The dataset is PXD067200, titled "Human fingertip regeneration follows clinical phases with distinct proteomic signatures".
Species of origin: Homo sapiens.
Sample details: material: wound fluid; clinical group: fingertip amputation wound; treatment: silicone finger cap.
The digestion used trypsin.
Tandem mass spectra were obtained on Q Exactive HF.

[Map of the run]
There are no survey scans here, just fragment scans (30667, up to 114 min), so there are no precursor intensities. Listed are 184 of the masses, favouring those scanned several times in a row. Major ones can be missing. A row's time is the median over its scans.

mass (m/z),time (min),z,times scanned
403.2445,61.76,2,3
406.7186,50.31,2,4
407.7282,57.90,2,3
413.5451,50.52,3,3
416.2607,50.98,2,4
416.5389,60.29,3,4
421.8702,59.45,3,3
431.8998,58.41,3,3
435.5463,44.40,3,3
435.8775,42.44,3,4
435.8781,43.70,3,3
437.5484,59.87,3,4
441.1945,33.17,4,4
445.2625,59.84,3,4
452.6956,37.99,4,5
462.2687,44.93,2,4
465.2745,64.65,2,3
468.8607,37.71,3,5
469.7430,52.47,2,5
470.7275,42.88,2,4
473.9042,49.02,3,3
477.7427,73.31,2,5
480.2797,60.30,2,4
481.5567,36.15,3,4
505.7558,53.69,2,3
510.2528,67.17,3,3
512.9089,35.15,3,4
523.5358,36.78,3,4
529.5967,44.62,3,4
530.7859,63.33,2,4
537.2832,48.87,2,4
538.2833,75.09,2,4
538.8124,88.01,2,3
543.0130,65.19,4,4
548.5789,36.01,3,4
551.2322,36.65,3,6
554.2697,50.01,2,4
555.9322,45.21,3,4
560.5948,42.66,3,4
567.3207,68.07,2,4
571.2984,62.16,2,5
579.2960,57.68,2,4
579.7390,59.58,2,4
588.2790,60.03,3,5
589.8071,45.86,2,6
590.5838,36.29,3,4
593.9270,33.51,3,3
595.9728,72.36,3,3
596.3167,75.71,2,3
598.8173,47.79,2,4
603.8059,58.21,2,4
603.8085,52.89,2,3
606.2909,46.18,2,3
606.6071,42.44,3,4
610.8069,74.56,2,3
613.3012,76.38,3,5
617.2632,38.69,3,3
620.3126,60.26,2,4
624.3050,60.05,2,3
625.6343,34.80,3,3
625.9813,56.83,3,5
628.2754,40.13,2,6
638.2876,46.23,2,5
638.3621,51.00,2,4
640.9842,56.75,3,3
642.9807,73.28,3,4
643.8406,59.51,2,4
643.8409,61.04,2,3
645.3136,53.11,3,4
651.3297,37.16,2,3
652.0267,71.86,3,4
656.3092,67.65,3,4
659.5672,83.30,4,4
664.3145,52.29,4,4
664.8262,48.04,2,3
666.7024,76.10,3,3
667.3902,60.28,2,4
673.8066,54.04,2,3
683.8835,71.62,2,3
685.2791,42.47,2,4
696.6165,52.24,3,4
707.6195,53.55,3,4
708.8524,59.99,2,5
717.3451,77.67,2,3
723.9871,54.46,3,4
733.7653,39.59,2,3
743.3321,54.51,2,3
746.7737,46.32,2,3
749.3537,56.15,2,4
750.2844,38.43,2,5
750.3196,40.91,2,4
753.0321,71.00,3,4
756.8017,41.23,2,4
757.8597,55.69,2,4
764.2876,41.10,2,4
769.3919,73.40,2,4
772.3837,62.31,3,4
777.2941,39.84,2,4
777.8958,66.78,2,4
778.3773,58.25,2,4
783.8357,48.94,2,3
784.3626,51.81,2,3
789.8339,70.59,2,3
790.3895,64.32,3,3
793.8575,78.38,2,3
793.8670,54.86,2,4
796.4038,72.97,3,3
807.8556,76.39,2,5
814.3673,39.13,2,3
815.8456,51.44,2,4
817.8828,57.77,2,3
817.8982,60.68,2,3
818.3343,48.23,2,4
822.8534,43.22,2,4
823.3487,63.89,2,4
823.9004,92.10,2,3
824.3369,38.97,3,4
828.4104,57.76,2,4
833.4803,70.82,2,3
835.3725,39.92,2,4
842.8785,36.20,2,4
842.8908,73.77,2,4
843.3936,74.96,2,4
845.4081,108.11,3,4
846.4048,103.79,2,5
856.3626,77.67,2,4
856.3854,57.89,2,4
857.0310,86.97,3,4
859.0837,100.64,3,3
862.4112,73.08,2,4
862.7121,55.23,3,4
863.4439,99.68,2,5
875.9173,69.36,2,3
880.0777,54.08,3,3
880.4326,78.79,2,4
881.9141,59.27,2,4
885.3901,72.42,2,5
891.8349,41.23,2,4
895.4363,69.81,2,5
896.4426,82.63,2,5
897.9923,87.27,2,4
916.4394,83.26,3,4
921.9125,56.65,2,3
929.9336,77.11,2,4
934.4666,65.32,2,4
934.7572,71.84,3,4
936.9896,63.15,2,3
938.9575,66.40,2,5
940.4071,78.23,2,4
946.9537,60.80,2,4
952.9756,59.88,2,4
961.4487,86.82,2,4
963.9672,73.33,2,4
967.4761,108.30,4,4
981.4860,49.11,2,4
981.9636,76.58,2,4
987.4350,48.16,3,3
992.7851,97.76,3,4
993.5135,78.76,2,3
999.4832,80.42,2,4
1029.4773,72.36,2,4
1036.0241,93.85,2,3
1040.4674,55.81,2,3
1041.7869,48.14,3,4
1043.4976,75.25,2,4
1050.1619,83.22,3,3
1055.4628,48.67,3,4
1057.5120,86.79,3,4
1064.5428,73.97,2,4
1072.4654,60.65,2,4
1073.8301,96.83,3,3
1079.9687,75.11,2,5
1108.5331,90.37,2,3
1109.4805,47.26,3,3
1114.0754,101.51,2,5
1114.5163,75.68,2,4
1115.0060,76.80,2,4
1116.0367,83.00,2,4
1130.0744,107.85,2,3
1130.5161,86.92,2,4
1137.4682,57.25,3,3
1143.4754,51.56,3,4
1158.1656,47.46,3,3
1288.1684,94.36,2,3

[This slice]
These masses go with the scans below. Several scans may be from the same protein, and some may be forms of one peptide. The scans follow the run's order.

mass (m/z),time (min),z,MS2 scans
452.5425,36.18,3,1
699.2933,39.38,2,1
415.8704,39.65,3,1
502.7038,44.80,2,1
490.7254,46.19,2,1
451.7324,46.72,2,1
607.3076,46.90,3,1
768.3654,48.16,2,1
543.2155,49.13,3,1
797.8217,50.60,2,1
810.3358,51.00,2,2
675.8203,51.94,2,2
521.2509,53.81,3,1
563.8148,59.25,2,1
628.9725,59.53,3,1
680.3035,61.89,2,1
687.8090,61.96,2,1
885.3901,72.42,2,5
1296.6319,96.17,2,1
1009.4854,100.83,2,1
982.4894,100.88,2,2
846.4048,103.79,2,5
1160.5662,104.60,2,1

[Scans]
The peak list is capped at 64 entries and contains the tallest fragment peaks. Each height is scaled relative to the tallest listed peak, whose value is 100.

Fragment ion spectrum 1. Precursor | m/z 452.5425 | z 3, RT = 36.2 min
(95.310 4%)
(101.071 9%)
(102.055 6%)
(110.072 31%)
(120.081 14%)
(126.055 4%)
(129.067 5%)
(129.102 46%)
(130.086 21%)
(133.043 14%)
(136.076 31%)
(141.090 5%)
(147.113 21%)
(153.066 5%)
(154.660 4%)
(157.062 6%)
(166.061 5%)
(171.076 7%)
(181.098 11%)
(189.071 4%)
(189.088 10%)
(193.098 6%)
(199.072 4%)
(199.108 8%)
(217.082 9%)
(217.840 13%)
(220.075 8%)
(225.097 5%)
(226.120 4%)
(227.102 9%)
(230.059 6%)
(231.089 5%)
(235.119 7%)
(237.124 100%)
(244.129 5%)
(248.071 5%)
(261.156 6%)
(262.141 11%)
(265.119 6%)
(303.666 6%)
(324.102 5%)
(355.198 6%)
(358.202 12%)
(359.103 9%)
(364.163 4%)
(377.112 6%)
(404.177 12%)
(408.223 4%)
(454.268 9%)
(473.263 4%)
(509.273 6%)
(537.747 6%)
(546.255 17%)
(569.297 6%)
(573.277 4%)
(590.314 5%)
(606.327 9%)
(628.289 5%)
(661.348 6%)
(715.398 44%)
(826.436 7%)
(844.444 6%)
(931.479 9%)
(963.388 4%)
Peak annotations:
* 237.124 = a(2)
* 129.102 = y(1)-H2O
* 715.398 = y(6)
* 136.076 = imm. Y
* 147.113 = y(1)
* 130.086 = y(1)-NH3
* 546.255 = y(9)++
* 133.043 = imm. C(cam)
* 358.202 = y(6)++
* 262.141 = y(2)
* 189.088 = internal SE-CO
* 454.268 = internal PEKV
* 217.082 = internal SE
* 359.103 = internal C[Carbamidomethyl]SE-H2O
* 931.479 = y(8)
* 227.102 = internal EP
* 220.075 = internal C[Carbamidomethyl]S-CO
* 199.108 = internal EP-CO
* 826.436 = y(7)-H2O
* 569.297 = internal PEKVD
* 844.444 = y(7)
* 355.198 = internal PEK
* 102.055 = imm. E
* 265.119 = b(2)
* 537.747 = y(9)-NH3++
* 377.112 = internal C[Carbamidomethyl]SE
* 230.059 = internal C[Carbamidomethyl]S-H2O
* 248.071 = internal C[Carbamidomethyl]S
* 244.129 = y(2)-H2O
* 324.102 = internal YC[Carbamidomethyl]
* 199.072 = internal SE-H2O
Assignment: TYC[Carbamidomethyl]SEPEKVDK (firm, 99%)

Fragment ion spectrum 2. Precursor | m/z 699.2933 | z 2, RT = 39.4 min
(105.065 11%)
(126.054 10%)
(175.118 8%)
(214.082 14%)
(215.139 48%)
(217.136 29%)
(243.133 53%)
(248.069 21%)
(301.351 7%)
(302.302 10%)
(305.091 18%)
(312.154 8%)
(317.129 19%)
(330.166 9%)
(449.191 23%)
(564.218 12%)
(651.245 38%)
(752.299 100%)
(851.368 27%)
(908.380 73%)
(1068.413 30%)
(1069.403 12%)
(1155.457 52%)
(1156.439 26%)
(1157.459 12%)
Peak annotations:
* 752.299 = y(6)
* 908.380 = y(8)
* 243.133 = b(2)
* 1155.457 = y(10)
* 215.139 = a(2)
* 651.245 = y(5)
* 1068.413 = y(9)
* 851.368 = y(7)
* 449.191 = y(3)
* 248.069 = internal SC[Carbamidomethyl]
* 317.129 = internal C[Carbamidomethyl]GV
* 305.091 = internal SC[Carbamidomethyl]G
* 564.218 = y(4)
* 330.166 = b(3)
* 312.154 = b(3)-H2O
* 175.118 = y(1)
Assignment: LESC[Carbamidomethyl]GVTSDNC[Carbamidomethyl]R (firm, 99%)

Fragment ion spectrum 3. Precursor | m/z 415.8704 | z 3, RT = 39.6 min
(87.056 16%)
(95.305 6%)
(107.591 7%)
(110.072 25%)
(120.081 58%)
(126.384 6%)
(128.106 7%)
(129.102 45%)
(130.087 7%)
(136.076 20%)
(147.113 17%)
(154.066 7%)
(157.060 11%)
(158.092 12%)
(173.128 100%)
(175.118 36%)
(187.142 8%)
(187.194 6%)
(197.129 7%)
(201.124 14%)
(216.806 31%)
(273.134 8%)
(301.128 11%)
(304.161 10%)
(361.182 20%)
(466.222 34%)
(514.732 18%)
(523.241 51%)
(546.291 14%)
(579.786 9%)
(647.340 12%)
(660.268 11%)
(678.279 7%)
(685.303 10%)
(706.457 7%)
Peak annotations:
* 173.128 = a(2)
* 523.241 = y(8)++
* 175.118 = y(1)
* 466.222 = y(7)++
* 361.182 = y(3)
* 514.732 = y(8)-NH3++
* 87.056 = imm. N
* 201.124 = b(2)
* 158.092 = y(1)-NH3
* 660.268 = y(5)-H2O
* 304.161 = y(2)
* 579.786 = y(9)++
* 678.279 = y(5)
Assignment: SLNPRW[Oxidation]DGER (fair, 70%); else anything else (speculative, 30%)

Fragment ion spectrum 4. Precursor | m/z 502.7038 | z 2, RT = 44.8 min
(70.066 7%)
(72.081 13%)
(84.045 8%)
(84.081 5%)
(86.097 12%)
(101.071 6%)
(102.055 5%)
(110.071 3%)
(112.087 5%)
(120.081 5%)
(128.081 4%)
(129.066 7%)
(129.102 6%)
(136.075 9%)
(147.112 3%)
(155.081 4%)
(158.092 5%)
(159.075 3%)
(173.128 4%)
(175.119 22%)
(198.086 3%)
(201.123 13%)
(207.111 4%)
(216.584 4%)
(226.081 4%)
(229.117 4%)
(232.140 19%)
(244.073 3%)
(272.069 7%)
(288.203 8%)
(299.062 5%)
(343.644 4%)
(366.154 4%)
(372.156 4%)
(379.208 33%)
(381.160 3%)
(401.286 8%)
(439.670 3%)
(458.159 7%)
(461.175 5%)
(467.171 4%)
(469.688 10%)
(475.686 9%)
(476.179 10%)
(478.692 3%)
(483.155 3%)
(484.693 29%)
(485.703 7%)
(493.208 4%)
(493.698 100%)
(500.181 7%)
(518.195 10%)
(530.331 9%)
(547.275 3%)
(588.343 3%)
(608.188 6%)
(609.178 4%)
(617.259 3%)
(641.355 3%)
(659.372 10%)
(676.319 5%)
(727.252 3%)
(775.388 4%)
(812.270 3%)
Peak annotations:
* 493.698 = prec-H2O++
* 379.208 = y(3)
* 175.119 = y(1)
* 232.140 = y(2)
* 72.081 = imm. V
* 518.195 = y(4)
* 84.045 = imm. Q-NH3
* 500.181 = y(4)-H2O
* 101.071 = a(1)
* 608.188 = b(6)-H2O
* 158.092 = y(1)-NH3
* 120.081 = imm. F
* 112.087 = imm. R-NH3
* 372.156 = y(7)-H2O++
* 343.644 = y(6)-H2O++
* 226.081 = b(2)-H2O
* 609.178 = b(6)-NH3
* 617.259 = y(5)
* 812.270 = b(8)-H2O
* 381.160 = y(7)++
Assignment: QDGSVDFGR + an aluminium ion in place of three protons (+23.958 Da) (site open) (good, 90%)

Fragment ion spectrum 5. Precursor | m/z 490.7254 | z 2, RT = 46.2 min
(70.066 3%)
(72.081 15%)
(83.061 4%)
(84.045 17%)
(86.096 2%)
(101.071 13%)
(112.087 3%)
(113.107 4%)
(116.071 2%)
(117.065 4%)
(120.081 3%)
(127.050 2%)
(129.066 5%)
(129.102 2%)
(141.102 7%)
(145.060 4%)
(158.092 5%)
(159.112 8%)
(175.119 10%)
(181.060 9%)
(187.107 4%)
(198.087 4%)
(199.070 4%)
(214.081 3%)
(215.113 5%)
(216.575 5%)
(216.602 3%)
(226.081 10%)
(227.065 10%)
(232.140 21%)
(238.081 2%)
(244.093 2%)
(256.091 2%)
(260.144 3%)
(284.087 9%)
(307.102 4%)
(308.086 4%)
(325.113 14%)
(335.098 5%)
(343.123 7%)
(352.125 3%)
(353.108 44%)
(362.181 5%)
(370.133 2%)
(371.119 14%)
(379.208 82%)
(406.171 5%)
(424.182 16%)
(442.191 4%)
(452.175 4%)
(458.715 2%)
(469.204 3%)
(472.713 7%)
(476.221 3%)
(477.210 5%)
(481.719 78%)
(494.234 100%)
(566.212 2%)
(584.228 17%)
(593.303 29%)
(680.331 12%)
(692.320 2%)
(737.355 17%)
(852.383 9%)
Compared with scan 4, this peptide measures about 23.96 Da lighter. The peaks in common include that scan's y(1), y(2) and y(3). Moved by the same mass: scan 4's y(4) to 494.234, y(5) to 593.303.
Peak annotations:
* 494.234 = y(4)
* 379.208 = y(3)
* 481.719 = prec-H2O++
* 593.303 = y(5)
* 232.140 = y(2)
* 584.228 = b(6)-H2O
* 84.045 = imm. Q-NH3
* 737.355 = y(7)
* 72.081 = imm. V
* 371.119 = b(4)-NH3
* 101.071 = a(1)
* 680.331 = y(6)
* 227.065 = b(2)-NH3
* 175.119 = y(1)
* 226.081 = b(2)-H2O
* 284.087 = b(3)-NH3
* 852.383 = y(8)
* 159.112 = internal SV-CO
* 158.092 = y(1)-NH3
* 215.113 = y(2)-NH3
* 362.181 = y(3)-NH3
* 477.210 = y(4)-NH3
* 117.065 = internal GS-CO
* 187.107 = internal SV
* 145.060 = internal GS
* 120.081 = imm. F
* 476.221 = y(4)-H2O
* 469.204 = b(5)-H2O
* 112.087 = imm. R-NH3
* 370.133 = b(4)-H2O
* 127.050 = internal GS-H2O
* 244.093 = b(2)
Assignment: QDGSVDFGR (firm, 99%)

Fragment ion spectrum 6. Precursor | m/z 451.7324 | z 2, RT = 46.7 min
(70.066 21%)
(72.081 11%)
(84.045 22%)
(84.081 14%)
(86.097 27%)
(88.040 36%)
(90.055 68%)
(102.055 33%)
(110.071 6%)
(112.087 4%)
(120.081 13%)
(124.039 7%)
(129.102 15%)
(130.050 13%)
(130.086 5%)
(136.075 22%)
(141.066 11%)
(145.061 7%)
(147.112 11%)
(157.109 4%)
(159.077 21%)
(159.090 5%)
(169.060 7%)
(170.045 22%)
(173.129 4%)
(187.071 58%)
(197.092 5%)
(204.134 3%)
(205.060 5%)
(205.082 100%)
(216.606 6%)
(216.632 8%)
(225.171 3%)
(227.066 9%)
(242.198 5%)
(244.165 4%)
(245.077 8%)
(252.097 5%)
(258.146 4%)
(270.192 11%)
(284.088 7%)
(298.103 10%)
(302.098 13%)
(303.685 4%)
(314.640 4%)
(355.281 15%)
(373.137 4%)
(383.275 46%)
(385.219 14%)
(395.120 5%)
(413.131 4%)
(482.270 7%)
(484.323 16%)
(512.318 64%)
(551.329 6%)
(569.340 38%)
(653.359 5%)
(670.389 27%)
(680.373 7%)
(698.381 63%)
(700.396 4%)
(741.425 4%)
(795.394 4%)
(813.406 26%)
Peak annotations:
* 205.082 = y(2)
* 90.055 = y(1)
* 512.318 = b(4)
* 698.381 = b(6)
* 187.071 = y(2)-H2O
* 383.275 = b(3)
* 569.340 = b(5)
* 88.040 = imm. D
* 102.055 = imm. E
* 670.389 = a(6)
* 86.097 = imm. L/I
* 813.406 = b(7)
* 84.045 = imm. E-H2O
* 484.323 = a(4)
* 355.281 = a(3)
* 302.098 = internal GED
* 270.192 = b(2)
* 227.066 = internal ED-H2O
* 245.077 = internal ED
* 284.088 = internal GED-H2O
* 680.373 = b(6)-H2O
* 551.329 = b(5)-H2O
* 242.198 = a(2)
* 112.087 = imm. R-NH3
* 373.137 = y(4)-H2O
* 795.394 = b(7)-H2O
Assignment: RLLEGEDA (firm, 99%)

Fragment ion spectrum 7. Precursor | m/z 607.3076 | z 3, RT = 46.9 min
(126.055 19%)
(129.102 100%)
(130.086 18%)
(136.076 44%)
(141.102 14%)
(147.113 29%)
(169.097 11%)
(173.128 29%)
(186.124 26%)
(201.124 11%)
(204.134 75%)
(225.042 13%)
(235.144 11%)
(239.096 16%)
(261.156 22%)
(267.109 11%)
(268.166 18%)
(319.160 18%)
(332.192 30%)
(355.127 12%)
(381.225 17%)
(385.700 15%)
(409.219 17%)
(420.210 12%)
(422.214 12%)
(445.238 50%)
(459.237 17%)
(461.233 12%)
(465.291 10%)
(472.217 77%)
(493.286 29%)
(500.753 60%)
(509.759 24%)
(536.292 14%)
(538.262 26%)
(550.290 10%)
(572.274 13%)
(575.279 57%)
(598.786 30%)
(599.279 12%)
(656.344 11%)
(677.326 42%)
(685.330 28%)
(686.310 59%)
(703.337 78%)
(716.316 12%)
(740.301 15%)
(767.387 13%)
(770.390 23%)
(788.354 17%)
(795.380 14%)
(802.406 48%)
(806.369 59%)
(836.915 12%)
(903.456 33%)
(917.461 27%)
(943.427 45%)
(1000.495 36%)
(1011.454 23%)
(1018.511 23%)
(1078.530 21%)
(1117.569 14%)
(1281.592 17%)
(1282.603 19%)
Peak annotations:
* 129.102 = y(1)-H2O
* 703.337 = y(6)
* 500.753 = b(9)-H2O++
* 686.310 = y(6)-NH3
* 575.279 = y(5)
* 802.406 = y(7)
* 136.076 = imm. Y
* 1000.495 = b(9)-H2O
* 903.456 = y(8)
* 332.192 = y(3)
* 493.286 = b(4)
* 173.128 = internal TV-CO
* 147.113 = y(1)
* 685.330 = y(6)-H2O
* 917.461 = b(8)
* 509.759 = b(9)++
* 770.390 = b(7)
* 1018.511 = b(9)
* 261.156 = y(2)
* 130.086 = y(1)-NH3
* 268.166 = b(2)-NH3
* 459.237 = b(8)++
* 385.700 = b(7)++
* 1117.569 = b(10)
* 461.233 = y(4)
* 656.344 = b(5)
* 201.124 = internal TV
* 465.291 = a(4)
* 550.290 = b(10)-H2O++
Assignment: VK[Carbamidomethyl]AHYGGFTVQNEANK (tentative, 45%); else VKAH[Carbamidomethyl]YGGFTVQNEANK (speculative, 15%); else [Carbamidomethyl]-VKAHYGGFTVQNEANK (speculative, 10%); else anything else (speculative, 30%)
The peaks do not settle the modification site.

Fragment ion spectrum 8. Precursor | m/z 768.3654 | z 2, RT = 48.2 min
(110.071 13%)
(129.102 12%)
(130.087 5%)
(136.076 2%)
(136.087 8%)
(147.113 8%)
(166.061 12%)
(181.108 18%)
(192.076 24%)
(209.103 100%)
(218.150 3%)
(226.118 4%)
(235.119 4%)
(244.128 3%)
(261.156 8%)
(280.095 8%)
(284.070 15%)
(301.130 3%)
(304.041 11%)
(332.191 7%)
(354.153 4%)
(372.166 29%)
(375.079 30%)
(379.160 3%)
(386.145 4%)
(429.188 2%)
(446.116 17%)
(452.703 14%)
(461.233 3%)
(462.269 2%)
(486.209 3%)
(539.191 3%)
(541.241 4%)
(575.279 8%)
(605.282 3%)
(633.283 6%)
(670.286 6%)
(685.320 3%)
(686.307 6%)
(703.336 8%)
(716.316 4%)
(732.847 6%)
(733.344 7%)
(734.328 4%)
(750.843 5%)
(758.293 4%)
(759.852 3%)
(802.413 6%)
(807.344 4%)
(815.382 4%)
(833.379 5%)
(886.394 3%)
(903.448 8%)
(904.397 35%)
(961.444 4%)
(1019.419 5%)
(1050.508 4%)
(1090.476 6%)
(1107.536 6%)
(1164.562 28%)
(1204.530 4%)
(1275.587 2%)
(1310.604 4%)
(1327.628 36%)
Peak annotations:
* 209.103 = b(2)
* 1327.628 = y(12)
* 372.166 = b(3)
* 1164.562 = y(11)
* 181.108 = a(2)
* 110.071 = imm. H
* 129.102 = y(1)-H2O
* 261.156 = y(2)
* 903.448 = y(8)
* 703.336 = y(6)
* 575.279 = y(5)
* 147.113 = y(1)
* 332.191 = y(3)
* 733.344 = y(13)++ iso1
* 732.847 = y(13)++
* 1107.536 = y(10)
* 802.413 = y(7)
* 633.283 = b(6)
* 686.307 = y(6)-NH3
* 833.379 = b(8)
* 130.087 = y(1)-NH3
* 354.153 = b(3)-H2O
* 1050.508 = y(9)
* 961.444 = b(9)
* 734.328 = b(7)
* 815.382 = b(8)-H2O
* 1204.530 = b(11)
* 1310.604 = y(12)-NH3
* 716.316 = b(7)-H2O
* 486.209 = b(5)
* 759.852 = prec-NH3++
* 301.130 = internal HY
* 461.233 = y(4)
* 244.128 = y(2)-NH3
* 605.282 = a(6)
* 685.320 = y(6)-H2O
* 136.076 = imm. Y
* 429.188 = b(4)
* 1275.587 = b(12)
Assignment: AHYGGFTVQNEANK (firm, 99%)

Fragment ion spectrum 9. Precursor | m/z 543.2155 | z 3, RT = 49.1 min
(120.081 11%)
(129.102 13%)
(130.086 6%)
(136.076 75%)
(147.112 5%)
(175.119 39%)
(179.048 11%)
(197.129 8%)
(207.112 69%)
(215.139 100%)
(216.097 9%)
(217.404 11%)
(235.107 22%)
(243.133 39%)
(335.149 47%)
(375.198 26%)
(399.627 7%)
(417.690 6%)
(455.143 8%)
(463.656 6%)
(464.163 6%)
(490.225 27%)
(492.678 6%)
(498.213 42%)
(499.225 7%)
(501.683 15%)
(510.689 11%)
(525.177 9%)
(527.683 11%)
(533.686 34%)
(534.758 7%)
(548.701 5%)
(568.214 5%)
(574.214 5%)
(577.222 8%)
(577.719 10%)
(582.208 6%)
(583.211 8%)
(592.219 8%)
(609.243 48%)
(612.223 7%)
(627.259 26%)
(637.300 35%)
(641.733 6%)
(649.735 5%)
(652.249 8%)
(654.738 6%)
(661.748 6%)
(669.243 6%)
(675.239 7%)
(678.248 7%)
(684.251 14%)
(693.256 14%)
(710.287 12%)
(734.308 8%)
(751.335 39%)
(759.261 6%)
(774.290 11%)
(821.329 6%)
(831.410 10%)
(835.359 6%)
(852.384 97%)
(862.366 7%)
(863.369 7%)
Peak annotations:
* 215.139 = a(2)
* 136.076 = imm. Y
* 335.149 = y(2)
* 498.213 = y(3)
* 243.133 = b(2)
* 175.119 = y(1)
* 533.686 = y(8)-H2O++
* 684.251 = y(11)-H2O++
* 693.256 = y(11)++
* 455.143 = y(6)-NH3++
* 399.627 = y(5)++
* 463.656 = y(6)++
* 649.735 = y(10)++
Assignment: LESDVSAQM[Oxidation]EYC[Carbamidomethyl]R with an aluminium ion in place of three protons (+23.958 Da); the site is not settled (good, 90%)

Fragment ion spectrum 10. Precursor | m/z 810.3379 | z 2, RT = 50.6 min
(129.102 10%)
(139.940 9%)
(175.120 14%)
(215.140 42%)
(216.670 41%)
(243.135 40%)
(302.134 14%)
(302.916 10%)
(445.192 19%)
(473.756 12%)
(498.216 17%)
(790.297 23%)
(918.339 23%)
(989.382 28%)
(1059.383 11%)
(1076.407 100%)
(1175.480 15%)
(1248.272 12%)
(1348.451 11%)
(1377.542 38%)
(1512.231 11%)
Against scan 9, this peptide measures about 7.96 Da lighter. Recurring here: that scan's b(2), y(1) and y(3).
Peak annotations:
* 1076.407 = y(8)
* 215.140 = a(2)
* 243.135 = b(2)
* 1377.542 = y(11)
* 989.382 = y(7)
* 790.297 = y(5)
* 918.339 = y(6)
* 445.192 = b(4)
* 498.216 = y(3)
* 1175.480 = y(9)
* 175.120 = y(1)
* 302.134 = internal SDV
* 1059.383 = y(8)-NH3
Assignment: LESDVSAQM[Dioxidation]EYC[Carbamidomethyl]R (good, 85%); else anything else (speculative, 15%)

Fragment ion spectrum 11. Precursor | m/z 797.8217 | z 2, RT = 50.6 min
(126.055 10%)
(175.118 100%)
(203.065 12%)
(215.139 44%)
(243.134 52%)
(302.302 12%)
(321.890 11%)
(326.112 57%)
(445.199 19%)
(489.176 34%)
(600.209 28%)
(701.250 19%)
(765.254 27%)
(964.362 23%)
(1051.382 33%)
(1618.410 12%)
Compared with scan 10, the neutral mass is about 25.03 Da lighter. Recurring here: that scan's b(2) and y(1). Shifted by that mass: that scan's y(5) to 765.254, y(8) to 1051.382.
Peak annotations:
* 175.118 = y(1)
* 326.112 = y(2)
* 243.134 = b(2)
* 215.139 = a(2)
* 489.176 = y(3)
* 1051.382 = y(8)
* 600.209 = y(4)-H2O
* 765.254 = y(5)
* 203.065 = internal SD
Assignment: LESDVSAQM[Oxidation]EYC[Trioxidation]R (good, 90%)

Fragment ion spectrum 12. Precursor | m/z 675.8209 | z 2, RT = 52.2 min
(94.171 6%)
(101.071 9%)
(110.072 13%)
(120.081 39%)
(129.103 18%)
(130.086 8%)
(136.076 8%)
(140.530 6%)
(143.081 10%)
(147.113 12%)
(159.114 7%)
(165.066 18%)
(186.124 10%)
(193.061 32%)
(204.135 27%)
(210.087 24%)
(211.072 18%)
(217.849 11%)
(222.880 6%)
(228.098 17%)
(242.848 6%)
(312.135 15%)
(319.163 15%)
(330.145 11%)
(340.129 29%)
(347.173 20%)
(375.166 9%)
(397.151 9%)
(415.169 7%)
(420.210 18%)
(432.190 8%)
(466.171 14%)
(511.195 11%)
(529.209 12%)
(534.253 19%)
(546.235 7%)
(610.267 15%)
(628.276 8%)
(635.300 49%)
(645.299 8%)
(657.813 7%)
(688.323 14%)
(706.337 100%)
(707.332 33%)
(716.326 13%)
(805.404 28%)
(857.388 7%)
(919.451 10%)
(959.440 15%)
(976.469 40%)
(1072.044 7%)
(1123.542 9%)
Peak annotations:
* 706.337 = y(7)
* 635.300 = y(6)
* 976.469 = y(10)
* 120.081 = imm. F
* 805.404 = y(8)
* 204.135 = y(2)
* 210.087 = b(2)-H2O
* 347.173 = a(3)
* 534.253 = y(5)
* 129.103 = y(1)-H2O
* 211.072 = b(2)-NH3
* 420.210 = y(4)
* 228.098 = b(2)
* 959.440 = y(10)-NH3
* 319.163 = y(3)
* 688.323 = y(7)-H2O
* 147.113 = y(1)
* 529.209 = b(5)-NH3
* 186.124 = y(2)-H2O
* 919.451 = y(9)
* 143.081 = a(1)
* 375.166 = b(3)
* 101.071 = imm. Q
* 1123.542 = y(11)
* 645.299 = b(6)
* 130.086 = y(1)-NH3
* 432.190 = b(4)
* 628.276 = b(6)-NH3
* 546.235 = b(5)
Assignment: [Acetyl]-QGFGNVATNTDGK (fair, 70%); else anything else (speculative, 30%)

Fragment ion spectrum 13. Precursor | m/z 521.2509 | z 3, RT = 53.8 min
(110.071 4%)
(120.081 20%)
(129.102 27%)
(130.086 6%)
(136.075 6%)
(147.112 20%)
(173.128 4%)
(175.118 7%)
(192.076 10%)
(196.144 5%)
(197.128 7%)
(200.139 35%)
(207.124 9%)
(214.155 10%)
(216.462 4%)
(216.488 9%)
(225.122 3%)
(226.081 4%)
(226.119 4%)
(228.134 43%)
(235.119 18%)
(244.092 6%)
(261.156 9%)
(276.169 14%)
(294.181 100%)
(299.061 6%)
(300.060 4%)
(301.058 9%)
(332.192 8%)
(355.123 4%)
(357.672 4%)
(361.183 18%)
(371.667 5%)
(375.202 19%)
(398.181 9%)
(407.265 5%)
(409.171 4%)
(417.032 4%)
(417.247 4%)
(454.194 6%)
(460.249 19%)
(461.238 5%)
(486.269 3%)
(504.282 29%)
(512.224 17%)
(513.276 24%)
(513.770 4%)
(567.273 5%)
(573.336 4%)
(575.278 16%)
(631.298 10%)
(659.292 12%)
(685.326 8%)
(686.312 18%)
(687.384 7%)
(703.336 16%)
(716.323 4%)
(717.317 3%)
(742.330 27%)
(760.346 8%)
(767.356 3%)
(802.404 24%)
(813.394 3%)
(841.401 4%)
Relative to scan 8, the neutral mass is about 26.01 Da heavier. Recurring here: that scan's y(1), y(2), y(3), y(4), y(5), y(6) and y(7). Shifted by that mass: that scan's b(2) to 235.119, b(3) to 398.181, b(5) to 512.224, b(6) to 659.292, b(7) to 760.346.
Peak annotations:
* 129.102 = y(1)-H2O
* 742.330 = b(7)-H2O
* 802.404 = y(7)
* 120.081 = imm. F
* 147.112 = y(1)
* 686.312 = y(6)-NH3
* 235.119 = b(2)
* 512.224 = b(5)
* 703.336 = y(6)
* 575.278 = y(5)
* 659.292 = b(6)
* 631.298 = a(6)
* 261.156 = y(2)
* 398.181 = b(3)
* 207.124 = a(2)
* 760.346 = b(7)
* 685.326 = y(6)-H2O
* 332.192 = y(3)
* 130.086 = y(1)-NH3
* 136.075 = imm. Y
* 461.238 = y(4)
* 371.667 = b(7)-H2O++
* 110.071 = imm. H
* 841.401 = b(8)-H2O
Assignment: [Delta:H(2)C(2)]-AHYGGFTVQNEANK (good, 85%); else anything else (speculative, 15%)

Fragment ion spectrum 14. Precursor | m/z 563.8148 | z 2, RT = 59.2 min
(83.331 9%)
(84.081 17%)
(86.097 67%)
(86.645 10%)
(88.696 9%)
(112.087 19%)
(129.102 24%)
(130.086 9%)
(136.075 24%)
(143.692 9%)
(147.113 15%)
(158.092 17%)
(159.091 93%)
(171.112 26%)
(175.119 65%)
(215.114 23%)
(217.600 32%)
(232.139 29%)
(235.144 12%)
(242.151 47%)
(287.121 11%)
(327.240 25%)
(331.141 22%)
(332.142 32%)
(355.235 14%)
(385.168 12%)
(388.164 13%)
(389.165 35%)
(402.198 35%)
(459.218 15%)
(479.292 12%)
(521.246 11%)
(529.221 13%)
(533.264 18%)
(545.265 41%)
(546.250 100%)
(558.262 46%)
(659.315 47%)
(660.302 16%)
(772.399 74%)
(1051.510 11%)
Peak annotations:
* 772.399 = y(7)
* 86.097 = imm. L/I
* 175.119 = y(1)
* 659.315 = y(6)
* 242.151 = b(3)
* 558.262 = y(5)
* 232.139 = y(2)
* 171.112 = b(2)
* 327.240 = a(4)
* 215.114 = y(2)-NH3
* 112.087 = imm. R-NH3
* 158.092 = y(1)-NH3
* 355.235 = b(4)
Assignment: LGAILTPNDGR (firm, 99%)

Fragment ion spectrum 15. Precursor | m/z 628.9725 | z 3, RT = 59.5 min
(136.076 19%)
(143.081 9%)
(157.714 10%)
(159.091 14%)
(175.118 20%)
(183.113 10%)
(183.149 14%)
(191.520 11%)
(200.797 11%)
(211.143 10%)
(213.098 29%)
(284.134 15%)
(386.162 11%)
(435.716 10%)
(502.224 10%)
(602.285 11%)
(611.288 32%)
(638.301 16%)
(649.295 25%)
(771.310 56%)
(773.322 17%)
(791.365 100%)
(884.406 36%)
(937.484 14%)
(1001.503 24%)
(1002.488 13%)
Peak annotations:
* 791.365 = b(9)
* 771.310 = y(7)
* 884.406 = y(8)
* 611.288 = y(6)
* 213.098 = y(2)
* 1001.503 = b(11)
* 284.134 = y(3)
* 183.149 = internal PL-CO
* 386.162 = y(7)++
* 211.143 = internal PL
* 143.081 = b(2)
Assignment: AAFKGDSGGPLLC[Carbamidomethyl]NNVAHG (good, 90%)

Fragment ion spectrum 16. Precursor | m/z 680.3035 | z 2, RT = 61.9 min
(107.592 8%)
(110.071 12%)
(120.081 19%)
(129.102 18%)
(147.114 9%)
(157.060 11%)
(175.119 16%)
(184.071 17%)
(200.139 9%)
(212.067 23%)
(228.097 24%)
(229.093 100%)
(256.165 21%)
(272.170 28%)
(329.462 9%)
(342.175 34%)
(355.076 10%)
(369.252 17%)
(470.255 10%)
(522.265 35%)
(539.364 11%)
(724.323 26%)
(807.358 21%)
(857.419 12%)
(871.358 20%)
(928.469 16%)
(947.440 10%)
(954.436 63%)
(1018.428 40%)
Peak annotations:
* 229.093 = b(2)
* 1018.428 = y(8)
* 522.265 = y(4)
* 342.175 = b(3)
* 272.170 = y(2)
* 724.323 = y(6)
* 212.067 = b(2)-NH3
* 807.358 = y(7)-CH4SO
* 871.358 = y(7)
* 120.081 = imm. F
* 175.119 = y(1)
Assignment: NNIFM[Oxidation]SN[Deamidated]SYPR (firm, 98%)

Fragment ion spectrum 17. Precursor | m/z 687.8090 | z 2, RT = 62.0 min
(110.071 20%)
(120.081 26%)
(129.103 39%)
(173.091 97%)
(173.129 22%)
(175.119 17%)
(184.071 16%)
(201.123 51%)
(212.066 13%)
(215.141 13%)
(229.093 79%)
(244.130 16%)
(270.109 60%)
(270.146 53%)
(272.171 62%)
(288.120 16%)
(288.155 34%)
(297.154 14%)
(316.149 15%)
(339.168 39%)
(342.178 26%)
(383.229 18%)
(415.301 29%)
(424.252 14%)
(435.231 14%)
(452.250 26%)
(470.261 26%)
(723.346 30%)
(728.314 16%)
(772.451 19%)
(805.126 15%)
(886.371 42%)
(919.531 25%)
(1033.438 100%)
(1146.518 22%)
Compared with scan 16, this peptide measures about 15.01 Da heavier. Shared peaks include that scan's b(2), b(3), y(1) and y(2). Moved by the same mass: that scan's y(7) to 886.371, y(8) to 1033.438.
Peak annotations:
* 1033.438 = y(8)
* 229.093 = b(2)
* 272.171 = y(2)
* 886.371 = y(7)
* 723.346 = y(6)
* 342.178 = b(3)
* 120.081 = imm. F
* 1146.518 = y(9)
* 175.119 = y(1)
* 435.231 = y(3)
* 212.066 = b(2)-NH3
Assignment: NNIFM[Dioxidation]SNSYPR (good, 90%)

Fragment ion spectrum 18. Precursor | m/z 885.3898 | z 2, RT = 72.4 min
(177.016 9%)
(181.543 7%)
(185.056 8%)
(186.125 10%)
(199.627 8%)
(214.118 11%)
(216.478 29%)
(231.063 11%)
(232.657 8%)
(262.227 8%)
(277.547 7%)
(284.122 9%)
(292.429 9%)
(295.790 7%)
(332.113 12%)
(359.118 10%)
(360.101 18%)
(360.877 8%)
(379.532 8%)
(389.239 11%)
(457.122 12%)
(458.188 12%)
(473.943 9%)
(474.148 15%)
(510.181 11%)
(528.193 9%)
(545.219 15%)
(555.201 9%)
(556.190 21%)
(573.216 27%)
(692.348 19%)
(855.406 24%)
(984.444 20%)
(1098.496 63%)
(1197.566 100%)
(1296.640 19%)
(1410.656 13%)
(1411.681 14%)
Peak annotations:
* 1197.566 = y(10)
* 1098.496 = y(9)
* 573.216 = b(5)
* 855.406 = y(7)
* 556.190 = b(5)-NH3
* 984.444 = y(8)
* 692.348 = y(6)
* 1296.640 = y(11)
* 360.101 = b(3)
* 545.219 = a(5)
* 474.148 = b(4)
* 1410.656 = y(12)
* 458.188 = internal N[Deamidated]ENV
* 457.122 = b(4)-NH3
* 332.113 = a(3)
* 231.063 = b(2)
* 389.239 = y(3)
* 214.118 = internal NV
* 359.118 = internal N[Deamidated]EN
* 186.125 = internal NV-CO
* 555.201 = b(5)-H2O
Assignment: DN[Deamidated]ENVVNEYSSELEK (good, 95%)

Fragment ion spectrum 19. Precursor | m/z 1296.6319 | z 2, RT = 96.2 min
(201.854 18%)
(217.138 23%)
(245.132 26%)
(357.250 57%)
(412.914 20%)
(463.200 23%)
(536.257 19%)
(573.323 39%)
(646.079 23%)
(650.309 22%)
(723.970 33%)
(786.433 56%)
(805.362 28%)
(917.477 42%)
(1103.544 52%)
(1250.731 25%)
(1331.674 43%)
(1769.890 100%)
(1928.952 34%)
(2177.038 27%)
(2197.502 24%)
Peak annotations:
* 1769.890 = y(16)
* 357.250 = y(3)
* 786.433 = y(8)
* 1103.544 = y(10)
* 1331.674 = y(12)
* 917.477 = y(9)
* 573.323 = y(5)
* 805.362 = b(7)-H2O
* 245.132 = b(2)
* 217.138 = a(2)
Assignment: LMEQYGTPNNIDIWMGGVSEPLK (good, 90%)

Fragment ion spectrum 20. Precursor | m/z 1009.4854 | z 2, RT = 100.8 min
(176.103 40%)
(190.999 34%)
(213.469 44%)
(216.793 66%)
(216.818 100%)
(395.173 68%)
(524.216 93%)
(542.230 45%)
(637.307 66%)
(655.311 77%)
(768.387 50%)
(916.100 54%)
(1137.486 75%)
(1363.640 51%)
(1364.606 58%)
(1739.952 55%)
Peak annotations:
* 524.216 = b(5)-H2O
* 655.311 = b(6)
* 1137.486 = y(9)
* 395.173 = b(4)-H2O
* 637.307 = b(6)-H2O
* 1363.640 = y(11)
* 768.387 = b(7)
* 542.230 = b(5)
Assignment: [Delta:H(2)C(2)]-MGPTELLIEMEDWKGDK (speculative, 35%); else anything else (fair, 65%)

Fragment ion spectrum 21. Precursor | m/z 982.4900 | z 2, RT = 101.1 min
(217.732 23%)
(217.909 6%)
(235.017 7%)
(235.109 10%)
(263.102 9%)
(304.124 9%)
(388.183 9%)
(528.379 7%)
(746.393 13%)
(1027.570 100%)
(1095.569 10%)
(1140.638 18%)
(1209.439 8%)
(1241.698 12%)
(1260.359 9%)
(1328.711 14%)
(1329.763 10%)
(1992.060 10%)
Peak annotations:
* 1027.570 = y(9)
* 1140.638 = y(10)
* 1328.711 = y(12)
* 746.393 = y(6)
* 1241.698 = y(11)
* 235.109 = a(2)
* 263.102 = b(2)
Assignment: DFVNC[Carbamidomethyl]STLPALNLASWR (good, 90%)

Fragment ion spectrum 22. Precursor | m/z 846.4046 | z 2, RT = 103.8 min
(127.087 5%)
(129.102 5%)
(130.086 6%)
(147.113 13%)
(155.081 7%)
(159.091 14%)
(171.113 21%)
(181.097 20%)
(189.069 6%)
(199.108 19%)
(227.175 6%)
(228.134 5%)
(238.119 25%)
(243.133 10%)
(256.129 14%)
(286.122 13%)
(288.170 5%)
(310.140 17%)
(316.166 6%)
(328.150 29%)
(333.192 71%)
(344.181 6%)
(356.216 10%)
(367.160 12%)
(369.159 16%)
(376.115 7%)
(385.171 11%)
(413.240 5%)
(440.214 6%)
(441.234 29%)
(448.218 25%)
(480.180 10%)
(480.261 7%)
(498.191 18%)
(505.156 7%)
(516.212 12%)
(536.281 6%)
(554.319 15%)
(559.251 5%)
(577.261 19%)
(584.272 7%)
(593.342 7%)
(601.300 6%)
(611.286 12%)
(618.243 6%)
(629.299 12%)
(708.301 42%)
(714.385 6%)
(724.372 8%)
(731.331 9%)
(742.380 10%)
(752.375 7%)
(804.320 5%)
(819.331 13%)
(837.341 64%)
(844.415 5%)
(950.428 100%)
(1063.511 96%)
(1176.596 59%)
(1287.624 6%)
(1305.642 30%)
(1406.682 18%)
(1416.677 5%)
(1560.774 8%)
Peak annotations:
* 950.428 = y(7)
* 1063.511 = y(8)
* 333.192 = y(2)
* 837.341 = y(6)
* 1176.596 = y(9)
* 708.301 = y(5)
* 1305.642 = y(10)
* 441.234 = internal PTEL
* 328.150 = internal PTE
* 238.119 = internal GPT-H2O
* 448.218 = y(3)
* 171.113 = internal PT-CO
* 181.097 = internal PT-H2O
* 577.261 = y(4)
* 199.108 = internal PT
* 1406.682 = y(11)
* 310.140 = internal PTE-H2O
* 369.159 = b(4)-H2O
* 554.319 = internal PTELL
* 256.129 = internal GPT
* 159.091 = imm. W
* 147.113 = y(1)
* 819.331 = y(6)-H2O
* 286.122 = b(3)
* 629.299 = b(6)
* 516.212 = b(5)
* 611.286 = b(6)-H2O
* 385.171 = internal GPTE
* 742.380 = b(7)
* 243.133 = internal EL
* 356.216 = internal ELL
* 724.372 = b(7)-H2O
* 376.115 = internal MED
* 752.375 = y(12)++
* 155.081 = internal GP
* 505.156 = internal EMED
* 601.300 = a(6)
* 714.385 = a(7)
* 1287.624 = y(10)-H2O
* 316.166 = y(2)-NH3
* 130.086 = y(1)-NH3
* 227.175 = internal LL
* 189.069 = b(2)
* 344.181 = internal TEL
* 129.102 = y(1)-H2O
* 127.087 = internal GP-CO
* 559.251 = y(4)-H2O
Assignment: MGPTELLIEMEDWK (firm, 99%)

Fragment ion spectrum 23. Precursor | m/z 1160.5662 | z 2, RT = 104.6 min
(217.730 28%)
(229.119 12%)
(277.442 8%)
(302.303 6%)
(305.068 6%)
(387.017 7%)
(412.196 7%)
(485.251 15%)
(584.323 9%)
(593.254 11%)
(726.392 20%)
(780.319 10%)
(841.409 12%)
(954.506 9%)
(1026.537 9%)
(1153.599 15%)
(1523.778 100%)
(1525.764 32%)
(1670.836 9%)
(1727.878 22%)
Peak annotations:
* 1523.778 = y(14)
* 1727.878 = y(16)
* 726.392 = y(6)
* 485.251 = y(3)
* 1153.599 = y(10)
* 841.409 = y(7)
* 229.119 = b(2)
* 593.254 = b(5)
* 780.319 = b(7)-NH3
* 584.323 = y(4)
* 954.506 = y(8)
* 1670.836 = y(15)
Assignment: DISNYGFPSSVQAIDAAVFYR (firm, 99%)

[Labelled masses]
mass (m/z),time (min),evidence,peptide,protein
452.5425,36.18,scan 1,TYC[Carbamidomethyl]SEPEKVDK,CP
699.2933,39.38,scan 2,LESC[Carbamidomethyl]GVTSDNC[Carbamidomethyl]R,RNH1
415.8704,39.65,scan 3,SLNPRW[Oxidation]DGER (uncertain),"MPO, if the peptide is right"
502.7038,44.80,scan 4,"QDGSVDFGR and an aluminium ion in place of three protons (+23.958 Da), position not fixed by the fragments",FGB
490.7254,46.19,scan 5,QDGSVDFGR,FGB
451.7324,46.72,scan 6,RLLEGEDA,KRT16 (or a close relative)
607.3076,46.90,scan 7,VK[Carbamidomethyl]AHYGGFTVQNEANK (only a guess),"FGB, if the peptide is right"
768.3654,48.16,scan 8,AHYGGFTVQNEANK,FGB
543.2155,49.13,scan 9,LESDVSAQM[Oxidation]EYC[Carbamidomethyl]R with an aluminium ion in place of three protons (+23.958 Da); the site is not settled,FGB
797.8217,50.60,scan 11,LESDVSAQM[Oxidation]EYC[Trioxidation]R,FGB
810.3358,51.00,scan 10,LESDVSAQM[Dioxidation]EYC[Carbamidomethyl]R,FGB
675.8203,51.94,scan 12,[Acetyl]-QGFGNVATNTDGK (uncertain),"FGB, if the peptide is right"
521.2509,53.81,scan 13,[Delta:H(2)C(2)]-AHYGGFTVQNEANK,FGB
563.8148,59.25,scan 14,LGAILTPNDGR,ITGB2
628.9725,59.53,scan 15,AAFKGDSGGPLLC[Carbamidomethyl]NNVAHG,CTSG
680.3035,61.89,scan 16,NNIFM[Oxidation]SN[Deamidated]SYPR,MPO
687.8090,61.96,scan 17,NNIFM[Dioxidation]SNSYPR,MPO
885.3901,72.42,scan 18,DN[Deamidated]ENVVNEYSSELEK,FGB
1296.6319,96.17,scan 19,LMEQYGTPNNIDIWMGGVSEPLK,MPO
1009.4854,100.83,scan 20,[Delta:H(2)C(2)]-MGPTELLIEMEDWKGDK (only a guess),"FGB, if the peptide is right"
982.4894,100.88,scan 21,DFVNC[Carbamidomethyl]STLPALNLASWR,MPO
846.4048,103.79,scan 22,MGPTELLIEMEDWK,FGB
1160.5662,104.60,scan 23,DISNYGFPSSVQAIDAAVFYR,MMP8

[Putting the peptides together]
- Scans 4, 5, 8, 9, 10, 11, 13, 18 and 22: 5 peptides of Fibrinogen beta chain (FGB, P02675). These scans cover residues 164-178, 212-224, 286-294, 335-348 and 354-367 of its 491 residues. Scans 7, 12 and 20 may belong here too.
- Scans 16, 17, 19 and 21: 3 peptides of Myeloperoxidase (MPO, P05164). These scans cover residues 630-652 and 715-742 of its 745 residues. Scan 3 may belong here too.